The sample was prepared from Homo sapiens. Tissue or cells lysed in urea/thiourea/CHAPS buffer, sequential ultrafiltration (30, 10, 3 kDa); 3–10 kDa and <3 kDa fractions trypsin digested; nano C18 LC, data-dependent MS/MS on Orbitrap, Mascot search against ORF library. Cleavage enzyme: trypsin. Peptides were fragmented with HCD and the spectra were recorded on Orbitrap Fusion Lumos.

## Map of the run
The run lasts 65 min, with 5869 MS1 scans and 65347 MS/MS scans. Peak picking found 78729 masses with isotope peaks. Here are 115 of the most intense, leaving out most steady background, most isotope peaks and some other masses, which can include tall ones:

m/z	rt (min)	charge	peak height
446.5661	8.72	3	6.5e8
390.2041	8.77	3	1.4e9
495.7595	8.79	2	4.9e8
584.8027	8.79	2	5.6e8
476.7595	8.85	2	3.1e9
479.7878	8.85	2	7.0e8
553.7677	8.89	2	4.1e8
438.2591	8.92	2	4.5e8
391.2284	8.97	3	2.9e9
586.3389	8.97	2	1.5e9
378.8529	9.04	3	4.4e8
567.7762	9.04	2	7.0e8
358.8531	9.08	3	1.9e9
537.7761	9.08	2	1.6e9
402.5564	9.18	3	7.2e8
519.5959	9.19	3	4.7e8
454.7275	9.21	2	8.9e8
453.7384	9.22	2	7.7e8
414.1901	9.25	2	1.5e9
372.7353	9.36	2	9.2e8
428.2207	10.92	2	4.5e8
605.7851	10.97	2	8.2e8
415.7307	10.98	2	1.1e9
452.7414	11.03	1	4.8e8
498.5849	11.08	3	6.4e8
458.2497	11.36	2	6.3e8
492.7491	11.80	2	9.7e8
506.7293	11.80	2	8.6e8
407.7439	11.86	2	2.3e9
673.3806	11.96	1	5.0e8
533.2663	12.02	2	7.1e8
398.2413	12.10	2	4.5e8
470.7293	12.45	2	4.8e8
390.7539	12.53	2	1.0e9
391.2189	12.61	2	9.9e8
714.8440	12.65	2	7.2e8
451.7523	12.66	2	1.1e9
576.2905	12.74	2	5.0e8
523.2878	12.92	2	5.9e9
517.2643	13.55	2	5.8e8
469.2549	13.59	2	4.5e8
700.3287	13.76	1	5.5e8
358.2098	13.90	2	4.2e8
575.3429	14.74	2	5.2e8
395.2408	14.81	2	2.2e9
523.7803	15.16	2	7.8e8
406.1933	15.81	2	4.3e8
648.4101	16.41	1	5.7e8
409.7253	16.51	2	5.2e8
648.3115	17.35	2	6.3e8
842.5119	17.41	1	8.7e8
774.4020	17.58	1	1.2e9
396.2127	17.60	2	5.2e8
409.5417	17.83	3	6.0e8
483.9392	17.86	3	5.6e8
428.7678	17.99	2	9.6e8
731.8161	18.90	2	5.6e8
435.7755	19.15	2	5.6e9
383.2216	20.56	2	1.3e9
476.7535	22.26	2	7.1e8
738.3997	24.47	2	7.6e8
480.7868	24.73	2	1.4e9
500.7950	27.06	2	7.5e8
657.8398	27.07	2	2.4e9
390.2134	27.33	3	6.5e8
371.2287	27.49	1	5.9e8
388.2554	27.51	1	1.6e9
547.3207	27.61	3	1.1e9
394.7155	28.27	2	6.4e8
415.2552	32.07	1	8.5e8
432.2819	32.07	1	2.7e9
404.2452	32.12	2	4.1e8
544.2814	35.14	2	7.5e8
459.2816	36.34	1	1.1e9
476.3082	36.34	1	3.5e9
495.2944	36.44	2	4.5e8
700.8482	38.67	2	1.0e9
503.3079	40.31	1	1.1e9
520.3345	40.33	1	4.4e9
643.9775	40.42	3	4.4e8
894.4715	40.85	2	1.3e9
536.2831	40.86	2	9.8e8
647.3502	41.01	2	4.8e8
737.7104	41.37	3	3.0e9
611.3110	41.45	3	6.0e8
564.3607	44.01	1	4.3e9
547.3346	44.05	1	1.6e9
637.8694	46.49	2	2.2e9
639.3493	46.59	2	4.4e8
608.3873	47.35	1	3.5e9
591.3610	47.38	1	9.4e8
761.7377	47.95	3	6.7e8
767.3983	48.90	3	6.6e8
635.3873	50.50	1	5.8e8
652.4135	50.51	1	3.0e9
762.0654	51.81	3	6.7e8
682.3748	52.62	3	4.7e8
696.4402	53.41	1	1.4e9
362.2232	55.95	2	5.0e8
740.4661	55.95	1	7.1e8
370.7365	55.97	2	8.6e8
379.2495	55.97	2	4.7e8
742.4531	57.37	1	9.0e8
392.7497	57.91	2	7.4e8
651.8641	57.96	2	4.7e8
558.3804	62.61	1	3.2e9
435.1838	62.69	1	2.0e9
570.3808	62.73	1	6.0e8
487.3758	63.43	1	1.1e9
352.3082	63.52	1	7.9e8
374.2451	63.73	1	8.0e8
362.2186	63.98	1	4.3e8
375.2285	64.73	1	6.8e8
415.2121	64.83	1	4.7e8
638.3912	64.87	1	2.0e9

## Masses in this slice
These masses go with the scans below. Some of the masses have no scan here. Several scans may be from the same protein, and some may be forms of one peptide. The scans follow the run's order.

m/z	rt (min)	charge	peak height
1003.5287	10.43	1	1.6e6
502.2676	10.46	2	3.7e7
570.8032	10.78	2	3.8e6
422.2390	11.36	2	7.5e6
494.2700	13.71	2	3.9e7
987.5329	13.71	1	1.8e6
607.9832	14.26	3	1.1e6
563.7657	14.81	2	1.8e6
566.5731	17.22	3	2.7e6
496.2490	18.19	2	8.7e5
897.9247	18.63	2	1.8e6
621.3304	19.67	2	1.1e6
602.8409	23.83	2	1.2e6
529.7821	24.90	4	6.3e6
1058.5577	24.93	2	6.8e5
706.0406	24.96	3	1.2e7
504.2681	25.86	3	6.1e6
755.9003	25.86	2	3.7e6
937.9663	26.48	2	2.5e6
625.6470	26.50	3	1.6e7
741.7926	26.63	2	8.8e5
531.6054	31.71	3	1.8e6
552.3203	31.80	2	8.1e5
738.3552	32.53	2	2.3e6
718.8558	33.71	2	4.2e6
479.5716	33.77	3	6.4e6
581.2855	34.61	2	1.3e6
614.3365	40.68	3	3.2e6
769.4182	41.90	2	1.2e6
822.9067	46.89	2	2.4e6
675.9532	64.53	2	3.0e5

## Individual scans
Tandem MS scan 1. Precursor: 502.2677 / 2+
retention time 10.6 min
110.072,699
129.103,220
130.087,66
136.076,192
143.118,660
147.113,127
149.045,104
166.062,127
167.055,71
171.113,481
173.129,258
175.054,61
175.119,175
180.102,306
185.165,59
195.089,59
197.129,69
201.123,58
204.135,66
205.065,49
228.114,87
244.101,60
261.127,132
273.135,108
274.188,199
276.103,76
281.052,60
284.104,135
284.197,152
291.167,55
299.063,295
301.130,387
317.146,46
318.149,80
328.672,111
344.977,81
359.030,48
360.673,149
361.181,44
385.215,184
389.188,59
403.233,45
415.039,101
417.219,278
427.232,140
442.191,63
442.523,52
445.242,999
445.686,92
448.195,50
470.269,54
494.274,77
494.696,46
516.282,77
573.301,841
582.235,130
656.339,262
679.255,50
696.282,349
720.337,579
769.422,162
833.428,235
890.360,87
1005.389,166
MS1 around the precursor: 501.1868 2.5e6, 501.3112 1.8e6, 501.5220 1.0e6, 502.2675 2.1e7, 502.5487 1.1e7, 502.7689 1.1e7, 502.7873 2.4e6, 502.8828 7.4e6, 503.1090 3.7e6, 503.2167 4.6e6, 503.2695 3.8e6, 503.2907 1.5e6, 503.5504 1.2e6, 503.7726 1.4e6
Peak annotations: y1 (147.113), y2 (204.135), y3 (291.167), y5 (445.242), y6 (516.282), y7 (573.301), y8 (720.337), y8(2+) (360.673), y9 (833.428), y9(2+) (417.219), b2 (171.113), b3 (284.197), b7 (656.339), y1-H2O (129.103), y1-NH3 (130.087), y5-H2O (427.232), y8-CH4SO(2+) (328.672), y9-CH4SO (769.422), y9-CH4SO(2+) (385.215), a2 (143.118), prec-CH4SO(2+) (470.269), internal-M[+15.9949]G (205.065), internal-IM[+15.9949] (261.127), internal-M[+15.9949]GA (276.103), internal-IM[+15.9949]G (318.149), internal-IM[+15.9949]GA (389.188)
Call: AVIM[+15.9949]GAPGSGK
Conf.: 0.99
Other possibilities: none in contention
Protein: GTP:AMP phosphotransferase AK3, mitochondrial (AK3, Q9UIJ7)

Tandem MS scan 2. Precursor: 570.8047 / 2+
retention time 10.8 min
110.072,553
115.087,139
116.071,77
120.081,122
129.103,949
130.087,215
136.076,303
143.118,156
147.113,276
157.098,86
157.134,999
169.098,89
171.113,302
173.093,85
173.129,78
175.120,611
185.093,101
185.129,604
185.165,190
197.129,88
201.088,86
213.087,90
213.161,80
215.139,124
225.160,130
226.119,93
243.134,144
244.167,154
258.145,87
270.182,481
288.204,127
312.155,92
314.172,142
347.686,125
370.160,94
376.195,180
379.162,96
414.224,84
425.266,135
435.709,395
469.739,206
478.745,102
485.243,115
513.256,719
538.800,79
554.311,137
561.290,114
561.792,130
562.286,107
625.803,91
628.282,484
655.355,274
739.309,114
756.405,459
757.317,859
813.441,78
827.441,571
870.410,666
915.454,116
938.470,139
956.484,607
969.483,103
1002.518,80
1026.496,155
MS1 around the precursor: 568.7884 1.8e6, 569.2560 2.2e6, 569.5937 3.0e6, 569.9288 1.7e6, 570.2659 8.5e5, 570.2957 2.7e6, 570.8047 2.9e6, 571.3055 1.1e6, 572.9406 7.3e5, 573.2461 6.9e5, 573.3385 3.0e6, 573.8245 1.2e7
Peak annotations: y1 (175.120), y2 (288.204), y3 (425.266), y4 (554.311), y5 (655.355), y6 (756.405), y7 (827.441), y7(2+) (414.224), y8 (956.484), y8(2+) (478.745), b2 (185.129), b3 (314.172), y8-H2O (938.470), y8-H2O(2+) (469.739), a2 (157.134), immonium H (110.072)
Call: ALEATTEHIR
Conf.: 0.99
Other possibilities: none in contention
Protein: Talin-1 (TLN1, Q9Y490)

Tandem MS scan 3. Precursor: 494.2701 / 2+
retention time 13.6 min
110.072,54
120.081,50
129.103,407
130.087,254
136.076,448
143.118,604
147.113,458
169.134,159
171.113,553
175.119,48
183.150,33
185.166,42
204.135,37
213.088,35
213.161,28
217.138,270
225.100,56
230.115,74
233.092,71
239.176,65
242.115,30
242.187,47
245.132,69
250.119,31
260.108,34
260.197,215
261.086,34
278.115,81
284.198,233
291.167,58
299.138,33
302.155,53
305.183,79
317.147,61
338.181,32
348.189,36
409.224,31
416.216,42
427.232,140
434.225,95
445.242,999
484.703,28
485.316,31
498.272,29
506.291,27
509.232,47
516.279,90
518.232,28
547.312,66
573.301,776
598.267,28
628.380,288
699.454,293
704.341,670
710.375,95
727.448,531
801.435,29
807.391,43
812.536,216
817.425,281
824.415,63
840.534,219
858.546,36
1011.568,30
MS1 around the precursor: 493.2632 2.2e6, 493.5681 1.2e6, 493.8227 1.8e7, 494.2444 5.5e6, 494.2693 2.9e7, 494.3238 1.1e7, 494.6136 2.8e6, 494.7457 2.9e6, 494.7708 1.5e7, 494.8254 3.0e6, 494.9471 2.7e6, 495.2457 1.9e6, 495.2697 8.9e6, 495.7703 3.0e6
Against scan 1, the neutral mass is about 16.00 Da lighter. The peaks in common include that scan's b2, b3, y1, y2, y3, y5, y6 and y7. Shifted by that mass: scan 1's y8 to 704.341, y9 to 817.425.
Peak annotations: y1 (147.113), y2 (204.135), y3 (291.167), y4 (348.189), y5 (445.242), y6 (516.279), y7 (573.301), y8 (704.341), y9 (817.425), b2 (171.113), b3 (284.198), y1-H2O (129.103), y1-NH3 (130.087), y5-H2O (427.232), y6-H2O (498.272), a2 (143.118), internal-VI-CO (185.166), internal-VI (213.161), internal-IM-CO (217.138), internal-PGS (242.115), internal-IM (245.132), internal-MGA (260.108), internal-PGSG (299.138), internal-IMG (302.155)
Call: AVIMGAPGSGK
Conf.: 0.99
Other possibilities: none in contention
Protein: GTP:AMP phosphotransferase AK3, mitochondrial (AK3, Q9UIJ7)

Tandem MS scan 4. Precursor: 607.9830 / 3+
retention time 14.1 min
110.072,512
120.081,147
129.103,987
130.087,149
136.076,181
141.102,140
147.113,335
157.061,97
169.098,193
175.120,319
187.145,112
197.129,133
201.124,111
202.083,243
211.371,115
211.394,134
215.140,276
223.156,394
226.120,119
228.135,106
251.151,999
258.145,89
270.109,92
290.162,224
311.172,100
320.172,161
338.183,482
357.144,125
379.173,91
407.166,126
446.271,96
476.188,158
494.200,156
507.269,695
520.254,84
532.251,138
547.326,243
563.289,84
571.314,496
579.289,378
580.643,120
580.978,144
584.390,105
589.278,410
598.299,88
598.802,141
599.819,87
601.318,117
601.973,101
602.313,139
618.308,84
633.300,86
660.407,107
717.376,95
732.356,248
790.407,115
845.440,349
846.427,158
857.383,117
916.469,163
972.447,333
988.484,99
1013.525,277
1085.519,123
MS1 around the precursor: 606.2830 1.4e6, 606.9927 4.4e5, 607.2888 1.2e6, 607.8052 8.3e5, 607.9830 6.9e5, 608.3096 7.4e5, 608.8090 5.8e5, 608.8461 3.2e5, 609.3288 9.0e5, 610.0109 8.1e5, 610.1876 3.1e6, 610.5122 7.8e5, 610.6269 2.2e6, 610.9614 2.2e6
Peak annotations: y1 (175.120), y4 (446.271), y5 (547.326), y6 (660.407), y13(2+) (790.407), a2 (215.140), prec-H2O(3+) (601.973), prec-NH3(3+) (602.313)
Call: ELM[+15.9949]EEKKEEITGTLR
Conf.: 0.90
Other possibilities: none in contention
Protein: Talin-1 (TLN1, Q9Y490)

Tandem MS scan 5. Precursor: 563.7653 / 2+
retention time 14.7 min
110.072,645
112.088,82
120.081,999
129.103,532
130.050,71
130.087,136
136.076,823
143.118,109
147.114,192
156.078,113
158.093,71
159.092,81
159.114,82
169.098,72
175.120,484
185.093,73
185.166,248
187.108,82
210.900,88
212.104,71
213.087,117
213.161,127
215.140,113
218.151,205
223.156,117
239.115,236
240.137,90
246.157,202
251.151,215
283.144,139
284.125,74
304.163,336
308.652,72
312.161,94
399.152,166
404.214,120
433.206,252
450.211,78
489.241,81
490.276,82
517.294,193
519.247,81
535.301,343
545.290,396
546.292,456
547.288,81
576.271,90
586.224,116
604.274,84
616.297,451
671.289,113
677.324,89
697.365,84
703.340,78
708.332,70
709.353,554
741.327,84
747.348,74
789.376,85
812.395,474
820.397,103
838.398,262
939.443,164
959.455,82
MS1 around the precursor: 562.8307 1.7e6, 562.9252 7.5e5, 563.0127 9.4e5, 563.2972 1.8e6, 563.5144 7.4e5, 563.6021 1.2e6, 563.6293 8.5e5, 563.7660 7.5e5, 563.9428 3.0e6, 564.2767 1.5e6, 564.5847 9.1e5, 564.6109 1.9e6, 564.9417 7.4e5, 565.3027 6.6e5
Peak annotations: y1 (175.120), y1-NH3 (158.093), y7-CH4SO (820.397), a2 (215.140), immonium R-NH3 (112.088), immonium Y (136.076)
Call: ELYAM[+15.9949]DVNR
Conf.: 0.60
Other possibilities: none in contention
Protein: Cordon-bleu protein-like 1 (COBLL1, Q53SF7), if the peptide is right

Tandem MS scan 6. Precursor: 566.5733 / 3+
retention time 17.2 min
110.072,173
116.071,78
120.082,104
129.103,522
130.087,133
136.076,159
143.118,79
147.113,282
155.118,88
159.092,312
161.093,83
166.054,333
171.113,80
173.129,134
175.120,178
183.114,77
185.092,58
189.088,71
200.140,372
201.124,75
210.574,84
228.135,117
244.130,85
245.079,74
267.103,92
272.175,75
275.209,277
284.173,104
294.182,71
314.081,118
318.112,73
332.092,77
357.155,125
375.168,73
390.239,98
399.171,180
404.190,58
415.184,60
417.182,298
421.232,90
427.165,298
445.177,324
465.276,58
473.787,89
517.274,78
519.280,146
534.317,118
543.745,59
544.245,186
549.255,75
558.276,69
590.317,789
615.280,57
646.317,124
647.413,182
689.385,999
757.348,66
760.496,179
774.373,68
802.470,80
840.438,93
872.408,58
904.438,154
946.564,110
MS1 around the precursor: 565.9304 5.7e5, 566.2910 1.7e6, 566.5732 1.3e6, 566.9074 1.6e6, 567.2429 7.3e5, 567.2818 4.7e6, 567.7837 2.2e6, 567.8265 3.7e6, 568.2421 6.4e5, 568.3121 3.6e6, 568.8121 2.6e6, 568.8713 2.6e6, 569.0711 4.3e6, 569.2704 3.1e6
Peak annotations: y1 (166.054), y2 (267.103), b5 (615.280), b10(2+) (543.745), immonium H (110.072), immonium F (120.082)
Call: SKDHFGLEGDEESTM[+15.9949]
Conf.: 0.55
Other possibilities: none in contention
Protein: Talin-1 (TLN1, Q9Y490), if the peptide is right

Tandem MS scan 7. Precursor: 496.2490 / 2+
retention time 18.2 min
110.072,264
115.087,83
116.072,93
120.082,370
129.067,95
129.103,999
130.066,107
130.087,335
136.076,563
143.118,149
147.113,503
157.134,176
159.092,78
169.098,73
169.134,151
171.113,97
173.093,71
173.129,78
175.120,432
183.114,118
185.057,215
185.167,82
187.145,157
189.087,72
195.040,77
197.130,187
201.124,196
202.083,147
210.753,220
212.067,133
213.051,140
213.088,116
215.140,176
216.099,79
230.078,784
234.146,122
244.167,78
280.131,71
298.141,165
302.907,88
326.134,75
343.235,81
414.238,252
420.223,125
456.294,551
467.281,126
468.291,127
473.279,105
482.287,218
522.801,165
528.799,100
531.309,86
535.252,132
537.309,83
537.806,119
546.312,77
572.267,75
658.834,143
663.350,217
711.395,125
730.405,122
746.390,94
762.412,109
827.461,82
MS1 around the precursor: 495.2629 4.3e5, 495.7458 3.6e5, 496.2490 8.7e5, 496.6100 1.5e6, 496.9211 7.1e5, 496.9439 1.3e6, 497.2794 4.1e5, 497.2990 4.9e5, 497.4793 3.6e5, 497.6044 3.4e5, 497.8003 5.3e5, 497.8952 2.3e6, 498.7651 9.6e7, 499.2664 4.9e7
Peak annotations: y1 (147.113), y2 (234.146), y3 (420.223), y4 (535.252), y5 (663.350), y6 (762.412), b2 (230.078), b5 (572.267), y1-H2O (129.103), y1-NH3 (130.087), b2-H2O (212.067), b2-NH3 (213.051), a2 (202.083), immonium W (159.092)
Call: DNVKDWSK
Conf.: 0.99
Other possibilities: none in contention
Protein: Triosephosphate isomerase (TPI1, P60174)

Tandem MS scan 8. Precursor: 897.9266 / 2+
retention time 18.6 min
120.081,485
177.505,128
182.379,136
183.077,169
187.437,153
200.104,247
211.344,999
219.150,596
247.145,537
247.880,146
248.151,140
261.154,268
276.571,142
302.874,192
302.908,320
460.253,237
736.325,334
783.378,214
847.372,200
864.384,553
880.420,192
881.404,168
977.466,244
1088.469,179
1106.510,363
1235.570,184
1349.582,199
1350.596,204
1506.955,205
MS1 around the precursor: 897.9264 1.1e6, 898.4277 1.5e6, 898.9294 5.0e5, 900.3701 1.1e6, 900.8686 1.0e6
Peak annotations: y2 (261.154), y4 (460.253), y6 (736.325), y7 (864.384), y8 (977.466), y9 (1106.510), y11 (1349.582), b2 (247.145), a2 (219.150), internal-AQ (200.104), immonium F (120.081), y11 13C (1350.596)
Call: VFAQNEEIQEM[+15.9949]AQNK
Conf.: 0.99
Other possibilities: none in contention
Protein: Anterior gradient protein 3 (AGR3, Q8TD06)

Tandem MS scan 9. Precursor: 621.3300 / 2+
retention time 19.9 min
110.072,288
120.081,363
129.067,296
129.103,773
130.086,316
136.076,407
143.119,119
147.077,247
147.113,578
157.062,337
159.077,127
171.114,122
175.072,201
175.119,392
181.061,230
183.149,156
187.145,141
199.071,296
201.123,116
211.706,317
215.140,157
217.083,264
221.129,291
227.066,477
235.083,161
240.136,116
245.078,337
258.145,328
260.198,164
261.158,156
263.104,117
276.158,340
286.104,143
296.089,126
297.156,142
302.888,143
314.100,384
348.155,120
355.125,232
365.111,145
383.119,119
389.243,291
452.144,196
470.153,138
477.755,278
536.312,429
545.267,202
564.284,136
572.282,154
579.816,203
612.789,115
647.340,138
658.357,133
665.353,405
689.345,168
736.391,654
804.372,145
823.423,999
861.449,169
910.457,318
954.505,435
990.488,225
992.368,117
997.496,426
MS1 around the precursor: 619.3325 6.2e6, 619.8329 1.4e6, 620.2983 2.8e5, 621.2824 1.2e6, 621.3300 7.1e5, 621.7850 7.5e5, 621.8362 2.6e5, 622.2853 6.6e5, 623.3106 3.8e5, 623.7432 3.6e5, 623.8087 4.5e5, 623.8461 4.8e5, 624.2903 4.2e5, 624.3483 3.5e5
Peak annotations: y1 (175.119), y5 (545.267), y6 (658.357), y9 (954.505), y9(2+) (477.755), b2 (175.072), b2-H2O (157.062), a2 (147.077)
Call: SSIPAQISPEGR
Conf.: 0.70
Other possibilities: none in contention
Protein: Talin-1 (TLN1, Q9Y490), if the peptide is right

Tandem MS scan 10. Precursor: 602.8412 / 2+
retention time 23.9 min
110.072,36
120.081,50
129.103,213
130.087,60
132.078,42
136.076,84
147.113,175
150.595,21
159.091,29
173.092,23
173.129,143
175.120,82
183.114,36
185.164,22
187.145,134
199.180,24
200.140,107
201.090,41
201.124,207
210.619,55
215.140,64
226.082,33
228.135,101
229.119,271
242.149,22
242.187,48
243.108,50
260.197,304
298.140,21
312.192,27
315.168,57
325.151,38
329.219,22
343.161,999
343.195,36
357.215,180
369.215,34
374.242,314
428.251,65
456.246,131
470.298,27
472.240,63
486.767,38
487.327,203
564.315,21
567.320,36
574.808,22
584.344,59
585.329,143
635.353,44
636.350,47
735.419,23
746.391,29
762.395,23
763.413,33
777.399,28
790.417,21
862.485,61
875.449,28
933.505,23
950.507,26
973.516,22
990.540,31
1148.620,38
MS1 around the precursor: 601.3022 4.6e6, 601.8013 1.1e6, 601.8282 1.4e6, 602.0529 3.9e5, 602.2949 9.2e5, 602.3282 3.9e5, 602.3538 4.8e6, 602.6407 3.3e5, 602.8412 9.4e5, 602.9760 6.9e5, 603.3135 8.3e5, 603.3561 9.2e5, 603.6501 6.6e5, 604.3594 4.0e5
Peak annotations: y1 (147.113), y5 (564.315), y6 (635.353), y7 (763.413), y8 (862.485), y9 (990.540), b2 (215.140), b3 (343.195), y1-H2O (129.103), y1-NH3 (130.087), y2-H2O (200.140), y2-NH3 (201.124), y7-NH3 (746.391), y9-NH3 (973.516), a2 (187.145), immonium F (120.081)
Call: TLQVQAAQFAK
Conf.: 0.99
Other possibilities: none in contention
Protein: Biogenesis of lysosome-related organelles complex 1 subunit 1 (BLOC1S1, P78537)

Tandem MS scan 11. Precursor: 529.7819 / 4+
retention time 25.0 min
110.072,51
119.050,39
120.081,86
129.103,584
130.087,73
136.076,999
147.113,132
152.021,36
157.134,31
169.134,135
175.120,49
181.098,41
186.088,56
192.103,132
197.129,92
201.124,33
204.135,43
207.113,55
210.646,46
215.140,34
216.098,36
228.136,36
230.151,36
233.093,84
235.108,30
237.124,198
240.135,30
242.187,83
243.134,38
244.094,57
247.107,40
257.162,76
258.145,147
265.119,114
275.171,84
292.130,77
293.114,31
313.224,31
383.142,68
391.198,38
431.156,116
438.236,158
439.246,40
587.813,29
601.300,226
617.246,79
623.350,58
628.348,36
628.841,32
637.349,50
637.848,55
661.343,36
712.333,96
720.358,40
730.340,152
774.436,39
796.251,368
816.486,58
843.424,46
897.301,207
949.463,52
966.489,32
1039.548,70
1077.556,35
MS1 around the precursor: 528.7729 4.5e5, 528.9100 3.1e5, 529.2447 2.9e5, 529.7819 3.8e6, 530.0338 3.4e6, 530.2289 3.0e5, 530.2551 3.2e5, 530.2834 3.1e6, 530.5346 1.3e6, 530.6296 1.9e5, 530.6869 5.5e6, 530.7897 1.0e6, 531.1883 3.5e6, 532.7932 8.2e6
Peak annotations: y1 (147.113), y2 (275.171), y3 (438.236), y4 (601.300), y5 (730.340), y6 (843.424), y8 (1039.548), b2 (242.187), b3 (313.224), b6 (720.358), b8 (949.463), b9 (1077.556), b10(2+) (587.813), b11(2+) (637.349), y1-H2O (129.103), y1-NH3 (130.087), y2-H2O (257.162), y2-NH3 (258.145), y5-H2O (712.333), internal-PV-CO (169.134), internal-PV (197.129), internal-AY-CO (207.113), internal-LE-CO (215.140), internal-DQ-CO (216.098), internal-TK (230.151), internal-AY (235.108), internal-LE (243.134), internal-DQ (244.094), internal-YE-CO (265.119), internal-YQ (292.130), internal-YE (293.114), immonium Y (136.076), b11(2+) 13C (637.848)
Call: LKAYEDQTKPVLEYYQK
Conf.: 0.99
Other possibilities: none in contention
Protein: GTP:AMP phosphotransferase AK3, mitochondrial (AK3, Q9UIJ7)

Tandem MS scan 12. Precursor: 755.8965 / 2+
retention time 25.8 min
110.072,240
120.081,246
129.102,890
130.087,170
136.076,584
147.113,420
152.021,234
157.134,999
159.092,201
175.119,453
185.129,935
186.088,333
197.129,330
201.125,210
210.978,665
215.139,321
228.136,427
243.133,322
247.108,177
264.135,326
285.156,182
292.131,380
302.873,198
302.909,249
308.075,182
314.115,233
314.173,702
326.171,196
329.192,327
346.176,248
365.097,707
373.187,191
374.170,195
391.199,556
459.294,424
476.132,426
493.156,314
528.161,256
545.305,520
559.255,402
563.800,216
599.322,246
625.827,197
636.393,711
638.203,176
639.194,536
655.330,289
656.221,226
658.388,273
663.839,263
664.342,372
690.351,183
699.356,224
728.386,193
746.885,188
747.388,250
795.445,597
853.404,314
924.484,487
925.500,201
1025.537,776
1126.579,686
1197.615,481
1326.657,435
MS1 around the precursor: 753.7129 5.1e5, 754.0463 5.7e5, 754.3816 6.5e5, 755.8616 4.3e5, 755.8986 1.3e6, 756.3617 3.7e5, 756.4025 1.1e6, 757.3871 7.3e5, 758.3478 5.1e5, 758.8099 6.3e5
Compared with scan 2, this peptide measures about 370.18 Da heavier. Recurring here: that scan's b2 and b3. Shifted by that mass: that scan's y1 to 545.305 (y4 here), y2 to 658.388 (y5 here), y3 to 795.445 (y6 here), y4 to 924.484 (y7 here), y5 to 1025.537 (y8 here).
Peak annotations: y4 (545.305), y5 (658.388), y6 (795.445), y7 (924.484), y8 (1025.537), y9 (1126.579), y9(2+) (563.800), y10 (1197.615), y10(2+) (599.322), y11 (1326.657), y11(2+) (663.839), b2 (185.129), b3 (314.173), b8 (853.404), b11(2+) (625.827), b12(2+) (690.351), y2-H2O (243.133), y11-NH3(2+) (655.330), a2 (157.134), prec-H2O(2+) (746.885), prec-NH3(2+) (747.388), immonium H (110.072), y11(2+) 13C (664.342)
Call: ALEATTEHIRQEL
Conf.: 0.99
Other possibilities: none in contention
Protein: Talin-1 (TLN1, Q9Y490)

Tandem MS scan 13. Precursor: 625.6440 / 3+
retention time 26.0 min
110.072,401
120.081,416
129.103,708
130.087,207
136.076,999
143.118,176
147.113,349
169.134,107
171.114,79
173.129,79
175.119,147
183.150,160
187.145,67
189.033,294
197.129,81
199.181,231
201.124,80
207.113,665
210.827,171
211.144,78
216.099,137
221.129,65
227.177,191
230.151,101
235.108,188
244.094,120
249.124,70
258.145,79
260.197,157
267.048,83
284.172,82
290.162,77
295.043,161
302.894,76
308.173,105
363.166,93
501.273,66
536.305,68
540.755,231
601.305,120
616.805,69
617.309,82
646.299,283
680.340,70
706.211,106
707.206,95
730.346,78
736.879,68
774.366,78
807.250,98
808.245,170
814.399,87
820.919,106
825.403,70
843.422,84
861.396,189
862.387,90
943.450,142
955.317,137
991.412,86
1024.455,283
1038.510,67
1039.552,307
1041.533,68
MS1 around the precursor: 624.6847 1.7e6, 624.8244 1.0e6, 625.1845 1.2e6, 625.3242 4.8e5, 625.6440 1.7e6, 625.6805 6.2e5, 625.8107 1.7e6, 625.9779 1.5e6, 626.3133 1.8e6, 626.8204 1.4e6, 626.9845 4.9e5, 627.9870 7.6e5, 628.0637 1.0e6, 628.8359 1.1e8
Compared with scan 11, this peptide measures about 241.19 Da lighter. Recurring here: that scan's y1, y4, y5, y6 and y8.
Peak annotations: y1 (147.113), y4 (601.305), y5 (730.346), y6 (843.422), y8 (1039.552), y13(2+) (820.919), b2 (235.108), y1-H2O (129.103), y1-NH3 (130.087), y2-NH3 (258.145), a2 (207.113), immonium Y (136.076)
Call: AYEDQTKPVLEYYQK
Conf.: 0.90
Other possibilities: none in contention
Protein: GTP:AMP phosphotransferase AK3, mitochondrial (AK3, Q9UIJ7)

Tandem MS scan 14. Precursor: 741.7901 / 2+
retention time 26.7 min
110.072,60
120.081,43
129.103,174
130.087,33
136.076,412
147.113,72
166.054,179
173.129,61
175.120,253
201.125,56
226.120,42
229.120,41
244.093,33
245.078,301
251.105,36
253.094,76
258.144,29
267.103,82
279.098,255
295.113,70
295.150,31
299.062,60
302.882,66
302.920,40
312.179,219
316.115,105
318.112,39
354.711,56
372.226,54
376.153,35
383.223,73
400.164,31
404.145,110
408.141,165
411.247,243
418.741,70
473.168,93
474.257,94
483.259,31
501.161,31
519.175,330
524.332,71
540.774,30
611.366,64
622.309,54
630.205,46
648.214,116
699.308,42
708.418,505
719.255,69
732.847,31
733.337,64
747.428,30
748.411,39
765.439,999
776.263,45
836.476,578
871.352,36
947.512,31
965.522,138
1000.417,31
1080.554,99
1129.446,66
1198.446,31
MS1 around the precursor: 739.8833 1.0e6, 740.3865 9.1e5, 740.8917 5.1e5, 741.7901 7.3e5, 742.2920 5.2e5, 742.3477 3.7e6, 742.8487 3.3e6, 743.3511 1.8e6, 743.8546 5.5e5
Peak annotations: y1 (166.054), y2 (267.103), b2 (253.094), b3 (400.164), b6 (699.308), b8 (871.352), b9 (1000.417), b10 (1129.446), b11-H2O (1198.446), immonium H (110.072), immonium F (120.081)
Call: DHFGLEGDEESTM[+15.9949]
Conf.: 0.85
Other possibilities: none in contention
Protein: Talin-1 (TLN1, Q9Y490)

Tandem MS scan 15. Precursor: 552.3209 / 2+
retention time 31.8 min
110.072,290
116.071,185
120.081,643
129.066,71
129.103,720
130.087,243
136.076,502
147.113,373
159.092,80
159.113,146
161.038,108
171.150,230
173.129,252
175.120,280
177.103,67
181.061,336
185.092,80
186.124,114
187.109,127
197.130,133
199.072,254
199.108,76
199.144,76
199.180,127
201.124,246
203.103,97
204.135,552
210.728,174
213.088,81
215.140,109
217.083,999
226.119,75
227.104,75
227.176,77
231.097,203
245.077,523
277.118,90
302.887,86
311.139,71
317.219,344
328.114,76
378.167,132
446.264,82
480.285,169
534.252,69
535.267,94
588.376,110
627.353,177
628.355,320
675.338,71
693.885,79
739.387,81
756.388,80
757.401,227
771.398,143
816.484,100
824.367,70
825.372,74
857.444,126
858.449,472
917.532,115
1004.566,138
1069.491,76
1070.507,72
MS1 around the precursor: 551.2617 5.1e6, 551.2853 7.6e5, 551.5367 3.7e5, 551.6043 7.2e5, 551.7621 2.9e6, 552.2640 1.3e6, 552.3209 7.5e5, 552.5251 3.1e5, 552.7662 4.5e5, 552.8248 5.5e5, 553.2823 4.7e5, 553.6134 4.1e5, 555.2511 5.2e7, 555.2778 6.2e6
Peak annotations: y1 (147.113), y5 (588.376), y7 (816.484), y8 (917.532), y9 (1004.566), b2 (187.109), y1-H2O (129.103), y1-NH3 (130.087), a2 (159.113)
Call: VSTDIINTLK
Conf.: 0.85
Other possibilities: none in contention
Protein: Cordon-bleu protein-like 1 (COBLL1, Q53SF7)

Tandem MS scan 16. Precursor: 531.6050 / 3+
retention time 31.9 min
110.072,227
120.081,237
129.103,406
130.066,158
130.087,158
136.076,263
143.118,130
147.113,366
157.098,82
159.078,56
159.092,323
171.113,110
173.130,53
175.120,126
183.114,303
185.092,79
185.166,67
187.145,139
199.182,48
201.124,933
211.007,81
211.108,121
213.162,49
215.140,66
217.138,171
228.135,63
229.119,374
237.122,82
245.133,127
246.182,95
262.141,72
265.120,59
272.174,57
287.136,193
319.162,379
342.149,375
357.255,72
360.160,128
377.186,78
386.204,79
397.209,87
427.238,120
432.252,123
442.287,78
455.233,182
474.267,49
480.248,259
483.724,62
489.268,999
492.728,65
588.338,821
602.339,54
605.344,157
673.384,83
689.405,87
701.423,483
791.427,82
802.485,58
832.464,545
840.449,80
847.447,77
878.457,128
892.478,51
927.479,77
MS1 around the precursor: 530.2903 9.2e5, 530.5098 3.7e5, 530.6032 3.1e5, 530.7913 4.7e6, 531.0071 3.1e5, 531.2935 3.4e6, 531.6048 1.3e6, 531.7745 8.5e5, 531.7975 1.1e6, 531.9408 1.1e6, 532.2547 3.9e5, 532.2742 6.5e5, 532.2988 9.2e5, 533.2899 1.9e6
Peak annotations: y1 (147.113), y3 (397.209), y8 (840.449), y9 (927.479), b3 (480.248), b5(2+) (377.186), b8(2+) (492.728), y1-H2O (129.103), y1-NH3 (130.087), b8-H2O(2+) (483.724), immonium H (110.072), immonium Y (136.076), immonium W (159.092)
Call: RWHWSSGSLVSYK
Conf.: 0.99
Other possibilities: none in contention
Protein: Lithostathine-1-alpha (REG1A, P05451) (or a close relative)

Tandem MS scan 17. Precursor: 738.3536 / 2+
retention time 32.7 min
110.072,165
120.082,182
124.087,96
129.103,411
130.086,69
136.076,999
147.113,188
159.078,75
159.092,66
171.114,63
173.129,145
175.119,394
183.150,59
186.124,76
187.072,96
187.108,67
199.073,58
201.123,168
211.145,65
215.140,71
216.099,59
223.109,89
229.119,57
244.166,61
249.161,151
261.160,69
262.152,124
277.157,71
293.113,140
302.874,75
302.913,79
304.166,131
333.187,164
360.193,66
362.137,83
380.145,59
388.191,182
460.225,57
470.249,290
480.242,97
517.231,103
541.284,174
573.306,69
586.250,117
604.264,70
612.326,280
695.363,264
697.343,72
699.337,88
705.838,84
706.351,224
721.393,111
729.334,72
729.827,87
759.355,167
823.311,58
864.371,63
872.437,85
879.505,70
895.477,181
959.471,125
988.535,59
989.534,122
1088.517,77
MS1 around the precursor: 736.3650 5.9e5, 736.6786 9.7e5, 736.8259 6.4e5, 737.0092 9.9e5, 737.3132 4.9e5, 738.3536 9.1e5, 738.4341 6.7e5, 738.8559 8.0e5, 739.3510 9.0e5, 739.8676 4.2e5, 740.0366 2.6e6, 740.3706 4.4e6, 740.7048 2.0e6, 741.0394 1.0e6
Peak annotations: y1 (175.119), y2 (262.152), y3 (333.187), y4 (470.249), y5 (541.284), y6 (612.326), y7 (759.355), y8 (872.437), y9 (959.471), y9(2+) (480.242), y10 (1088.517), b3 (388.191), b4 (517.231), b5 (604.264), b7 (864.371), y7-CH4SO (695.363), y9-CH4SO (895.477), b5-H2O (586.250), b6-H2O (699.337), a3 (360.193), prec-CH4SO(2+) (706.351), prec-H2O(2+) (729.334), prec-NH3(2+) (729.827), internal-AS (159.078), internal-SL-CO (173.129), internal-SL (201.123), internal-LY-CO (249.161), internal-LY (277.157), internal-YE (293.113), internal-YES-H2O (362.137), internal-YES (380.145), immonium H (110.072), immonium Y (136.076)
Call: [-17.0265]-QLYESLM[+15.9949]AAHASR
Conf.: 0.99
Other possibilities: none in contention
Protein: Protein MIX23 (MIX23, Q4VC31)

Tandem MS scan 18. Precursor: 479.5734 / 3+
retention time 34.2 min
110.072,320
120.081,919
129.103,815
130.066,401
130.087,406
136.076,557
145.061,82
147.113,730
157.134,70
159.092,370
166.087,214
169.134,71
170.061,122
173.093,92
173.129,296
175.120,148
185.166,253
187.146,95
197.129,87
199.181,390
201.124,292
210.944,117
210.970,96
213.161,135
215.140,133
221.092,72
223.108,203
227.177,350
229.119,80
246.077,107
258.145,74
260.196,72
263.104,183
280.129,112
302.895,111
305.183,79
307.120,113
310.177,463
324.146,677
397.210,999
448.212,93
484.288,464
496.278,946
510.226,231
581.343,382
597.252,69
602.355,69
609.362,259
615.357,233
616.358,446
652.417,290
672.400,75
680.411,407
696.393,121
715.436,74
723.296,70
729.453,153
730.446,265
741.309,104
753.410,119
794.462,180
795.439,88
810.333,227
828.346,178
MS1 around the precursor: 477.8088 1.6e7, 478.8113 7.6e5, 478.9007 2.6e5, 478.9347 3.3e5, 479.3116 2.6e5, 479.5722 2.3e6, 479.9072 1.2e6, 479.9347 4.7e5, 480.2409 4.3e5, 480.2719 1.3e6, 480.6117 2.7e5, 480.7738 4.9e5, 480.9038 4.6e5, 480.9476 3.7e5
Relative to scan 16, the neutral mass is about 156.09 Da lighter. The peaks in common include scan 16's y1 and y3. Moved by the same mass: scan 16's b3 to 324.146 (b2 here).
Peak annotations: y1 (147.113), y2 (310.177), y3 (397.210), y4 (496.278), y5 (609.362), y5(2+) (305.183), y6 (696.393), y7 (753.410), b2 (324.146), b3 (510.226), b4 (597.252), b6 (741.309), b7 (828.346), y1-H2O (129.103), y1-NH3 (130.087), b6-H2O (723.296), b7-H2O (810.333), internal-SG (145.061), internal-SL-CO (173.129), internal-LV-CO (185.166), internal-SL (201.124), internal-LV (213.161), internal-GSL (258.145), immonium H (110.072), immonium Y (136.076), immonium W (159.092)
Call: WHWSSGSLVSYK
Conf.: 0.99
Other possibilities: none in contention
Protein: Lithostathine-1-alpha (REG1A, P05451) (or a close relative)

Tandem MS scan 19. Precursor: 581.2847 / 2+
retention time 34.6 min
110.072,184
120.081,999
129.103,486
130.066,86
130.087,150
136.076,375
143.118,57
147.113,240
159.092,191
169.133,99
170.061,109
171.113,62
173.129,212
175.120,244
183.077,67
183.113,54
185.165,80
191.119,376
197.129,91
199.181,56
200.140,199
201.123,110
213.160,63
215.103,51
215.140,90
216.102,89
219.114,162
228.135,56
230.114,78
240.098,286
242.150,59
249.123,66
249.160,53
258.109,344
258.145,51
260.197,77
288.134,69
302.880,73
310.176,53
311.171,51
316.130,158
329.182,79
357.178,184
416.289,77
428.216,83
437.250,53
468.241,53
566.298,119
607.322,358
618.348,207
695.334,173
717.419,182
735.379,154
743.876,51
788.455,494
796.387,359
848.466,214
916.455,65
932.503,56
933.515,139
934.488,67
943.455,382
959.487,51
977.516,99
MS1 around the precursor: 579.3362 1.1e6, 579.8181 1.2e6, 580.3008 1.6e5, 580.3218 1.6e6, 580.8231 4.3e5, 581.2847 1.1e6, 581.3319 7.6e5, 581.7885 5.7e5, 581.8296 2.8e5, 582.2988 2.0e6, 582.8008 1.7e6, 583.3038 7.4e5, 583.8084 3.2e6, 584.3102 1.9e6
Peak annotations: y1 (175.120), y3 (437.250), y4 (566.298), y5 (695.334), y6 (796.387), y7 (943.455), b2 (219.114), a2 (191.119), immonium F (120.081), immonium Y (136.076)
Call: AFFTEEYVR
Conf.: 0.99
Other possibilities: none in contention
Protein: Dedicator of cytokinesis protein 2 (DOCK2, Q92608)

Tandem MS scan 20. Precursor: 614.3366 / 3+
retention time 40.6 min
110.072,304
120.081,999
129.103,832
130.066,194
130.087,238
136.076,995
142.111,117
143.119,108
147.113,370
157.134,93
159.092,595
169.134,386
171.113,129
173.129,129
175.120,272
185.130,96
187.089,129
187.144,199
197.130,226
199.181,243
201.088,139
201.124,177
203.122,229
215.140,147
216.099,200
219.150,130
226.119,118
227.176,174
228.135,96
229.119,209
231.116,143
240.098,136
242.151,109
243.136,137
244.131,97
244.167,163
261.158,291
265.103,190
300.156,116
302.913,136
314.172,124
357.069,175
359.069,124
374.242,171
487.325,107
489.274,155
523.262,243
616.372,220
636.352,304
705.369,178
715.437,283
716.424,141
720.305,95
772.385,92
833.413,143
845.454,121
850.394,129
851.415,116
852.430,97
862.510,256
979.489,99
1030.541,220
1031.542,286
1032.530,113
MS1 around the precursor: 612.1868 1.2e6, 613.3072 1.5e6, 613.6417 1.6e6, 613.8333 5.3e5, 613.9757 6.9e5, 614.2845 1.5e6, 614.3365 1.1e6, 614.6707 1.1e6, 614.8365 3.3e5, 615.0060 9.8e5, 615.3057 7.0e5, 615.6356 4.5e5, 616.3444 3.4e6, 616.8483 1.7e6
Peak annotations: y1 (147.113), y2 (261.158), y3 (374.242), y4 (487.325), y4(2+) (244.167), y5 (616.372), y6 (715.437), y7 (862.510), b5 (523.262), b6 (636.352), b9 (979.489), y1-H2O (129.103), y1-NH3 (130.087), y2-NH3 (244.131), b7-H2O (705.369), b8-H2O (833.413), internal-FVEL (489.274), immonium H (110.072), immonium F (120.081)
Call: TQHGVLSQQFVELINK
Conf.: 0.99
Other possibilities: none in contention
Protein: Syntaxin-4 (STX4, Q12846)

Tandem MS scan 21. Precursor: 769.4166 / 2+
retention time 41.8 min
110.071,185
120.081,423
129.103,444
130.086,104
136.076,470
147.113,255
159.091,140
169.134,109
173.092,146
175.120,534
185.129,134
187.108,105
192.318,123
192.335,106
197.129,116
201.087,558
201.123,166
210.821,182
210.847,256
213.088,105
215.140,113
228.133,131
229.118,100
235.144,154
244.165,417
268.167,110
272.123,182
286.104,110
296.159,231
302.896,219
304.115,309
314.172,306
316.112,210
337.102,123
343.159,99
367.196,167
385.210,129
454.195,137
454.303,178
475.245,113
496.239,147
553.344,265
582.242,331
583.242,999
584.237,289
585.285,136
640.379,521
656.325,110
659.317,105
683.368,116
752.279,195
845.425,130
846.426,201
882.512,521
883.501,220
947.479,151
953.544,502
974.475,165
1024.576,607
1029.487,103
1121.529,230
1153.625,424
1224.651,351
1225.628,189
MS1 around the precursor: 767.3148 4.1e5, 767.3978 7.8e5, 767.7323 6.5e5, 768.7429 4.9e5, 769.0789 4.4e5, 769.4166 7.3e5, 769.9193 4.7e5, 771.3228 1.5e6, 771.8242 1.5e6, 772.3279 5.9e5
Peak annotations: y5 (553.344), y6 (640.379), y8 (882.512), y9 (953.544), y10 (1024.576), y11 (1153.625), y12 (1224.651), b2 (201.087), b3 (314.172), b4 (385.210), b6 (585.285), b7 (656.325), y2-H2O (185.129), b3-H2O (296.159), b4-H2O (367.196), b5-H2O (496.239), a2 (173.092), internal-AEA (272.123), internal-AEAA (343.159)
Call: EALAEAALESPRPAL
Conf.: 0.99
Other possibilities: none in contention
Protein: Na(+)/H(+) exchange regulatory cofactor NHE-RF1 (NHERF1, O14745)

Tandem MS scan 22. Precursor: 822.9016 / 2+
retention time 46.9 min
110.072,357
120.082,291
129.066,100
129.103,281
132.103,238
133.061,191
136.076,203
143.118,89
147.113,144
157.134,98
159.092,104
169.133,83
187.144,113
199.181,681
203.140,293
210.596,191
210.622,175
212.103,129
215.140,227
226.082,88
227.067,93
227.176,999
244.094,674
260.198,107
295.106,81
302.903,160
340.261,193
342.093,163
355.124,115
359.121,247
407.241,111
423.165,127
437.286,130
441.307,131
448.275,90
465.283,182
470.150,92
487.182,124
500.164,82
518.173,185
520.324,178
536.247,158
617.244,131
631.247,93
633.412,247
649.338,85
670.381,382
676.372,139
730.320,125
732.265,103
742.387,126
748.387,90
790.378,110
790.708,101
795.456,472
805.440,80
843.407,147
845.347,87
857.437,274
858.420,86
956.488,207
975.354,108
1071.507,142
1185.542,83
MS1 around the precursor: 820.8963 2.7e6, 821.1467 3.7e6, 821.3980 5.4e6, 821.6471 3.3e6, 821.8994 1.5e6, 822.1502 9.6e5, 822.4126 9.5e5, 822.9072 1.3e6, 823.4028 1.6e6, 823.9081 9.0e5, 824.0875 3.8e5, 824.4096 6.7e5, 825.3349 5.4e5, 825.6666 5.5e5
Peak annotations: y1 (132.103), y2 (203.140), b2 (227.176), b3 (340.261), b4 (441.307), b8 (857.437), b9 (956.488), a2 (199.181), internal-DQD (359.121), internal-DQDQ (487.182)
Call: IIITGDEDVDQDQAL
Conf.: 0.99
Other possibilities: none in contention
Protein: Band 4.1-like protein 1 (EPB41L1, Q9H4G0)

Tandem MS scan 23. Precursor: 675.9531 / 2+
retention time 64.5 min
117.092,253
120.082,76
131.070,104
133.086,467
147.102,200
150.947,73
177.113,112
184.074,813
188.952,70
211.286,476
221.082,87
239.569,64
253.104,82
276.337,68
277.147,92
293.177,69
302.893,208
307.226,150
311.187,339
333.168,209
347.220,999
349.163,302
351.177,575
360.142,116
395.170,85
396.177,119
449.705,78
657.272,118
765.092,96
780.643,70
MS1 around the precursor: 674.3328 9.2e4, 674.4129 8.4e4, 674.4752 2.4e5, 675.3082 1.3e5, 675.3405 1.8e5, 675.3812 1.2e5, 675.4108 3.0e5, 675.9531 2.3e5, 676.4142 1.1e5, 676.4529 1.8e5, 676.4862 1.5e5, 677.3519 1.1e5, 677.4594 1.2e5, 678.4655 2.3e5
Peak annotations: nothing assigned
Call: no reliable match

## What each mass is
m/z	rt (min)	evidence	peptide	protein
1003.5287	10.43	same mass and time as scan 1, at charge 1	AVIM[+15.9949]GAPGSGK	AK3
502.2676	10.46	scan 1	AVIM[+15.9949]GAPGSGK	AK3
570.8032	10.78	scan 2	ALEATTEHIR	TLN1
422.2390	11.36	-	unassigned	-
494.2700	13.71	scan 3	AVIMGAPGSGK	AK3
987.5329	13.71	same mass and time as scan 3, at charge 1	AVIMGAPGSGK	AK3
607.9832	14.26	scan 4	ELM[+15.9949]EEKKEEITGTLR	TLN1
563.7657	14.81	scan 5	ELYAM[+15.9949]DVNR (uncertain)	COBLL1, if the peptide is right
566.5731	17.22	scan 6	SKDHFGLEGDEESTM[+15.9949] (uncertain)	TLN1, if the peptide is right
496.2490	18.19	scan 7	DNVKDWSK	TPI1
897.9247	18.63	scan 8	VFAQNEEIQEM[+15.9949]AQNK	AGR3
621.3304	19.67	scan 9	SSIPAQISPEGR (uncertain)	TLN1, if the peptide is right
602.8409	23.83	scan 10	TLQVQAAQFAK	BLOC1S1
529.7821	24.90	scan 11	LKAYEDQTKPVLEYYQK	AK3
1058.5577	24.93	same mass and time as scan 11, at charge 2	LKAYEDQTKPVLEYYQK	AK3
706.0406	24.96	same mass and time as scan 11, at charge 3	LKAYEDQTKPVLEYYQK	AK3
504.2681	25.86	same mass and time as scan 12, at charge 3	ALEATTEHIRQEL	TLN1
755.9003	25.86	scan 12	ALEATTEHIRQEL	TLN1
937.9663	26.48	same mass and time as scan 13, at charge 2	AYEDQTKPVLEYYQK	AK3
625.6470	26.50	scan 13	AYEDQTKPVLEYYQK	AK3
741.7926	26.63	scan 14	DHFGLEGDEESTM[+15.9949]	TLN1
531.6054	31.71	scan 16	RWHWSSGSLVSYK	REG1A (or a close relative)
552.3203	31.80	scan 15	VSTDIINTLK	COBLL1
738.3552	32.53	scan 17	[-17.0265]-QLYESLM[+15.9949]AAHASR	MIX23
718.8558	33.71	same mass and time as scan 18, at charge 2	WHWSSGSLVSYK	REG1A (or a close relative)
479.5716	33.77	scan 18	WHWSSGSLVSYK	REG1A (or a close relative)
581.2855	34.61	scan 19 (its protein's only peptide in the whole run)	AFFTEEYVR	DOCK2 (rests on one peptide)
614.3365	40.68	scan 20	TQHGVLSQQFVELINK	STX4
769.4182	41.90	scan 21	EALAEAALESPRPAL	NHERF1
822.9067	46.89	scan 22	IIITGDEDVDQDQAL	EPB41L1
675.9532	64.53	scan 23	unassigned	-

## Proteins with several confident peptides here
- Scans 1, 3, 11 and 13: 3 peptides of GTP:AMP phosphotransferase AK3, mitochondrial (AK3, Q9UIJ7). These scans cover residues 10-20 and 173-189 of its 227 residues.
- Scans 2, 4, 12 and 14: 4 peptides of Talin-1 (TLN1, Q9Y490). These scans cover residues 132-146, 407-419 and 2145-2157 of its 2541 residues. Scans 6 and 9 may belong here too.
- Scans 16 and 18: 2 peptides of Lithostathine-1-alpha (REG1A, P05451). These scans cover residues 110-122 of its 166 residues. Each could also come from a close relative.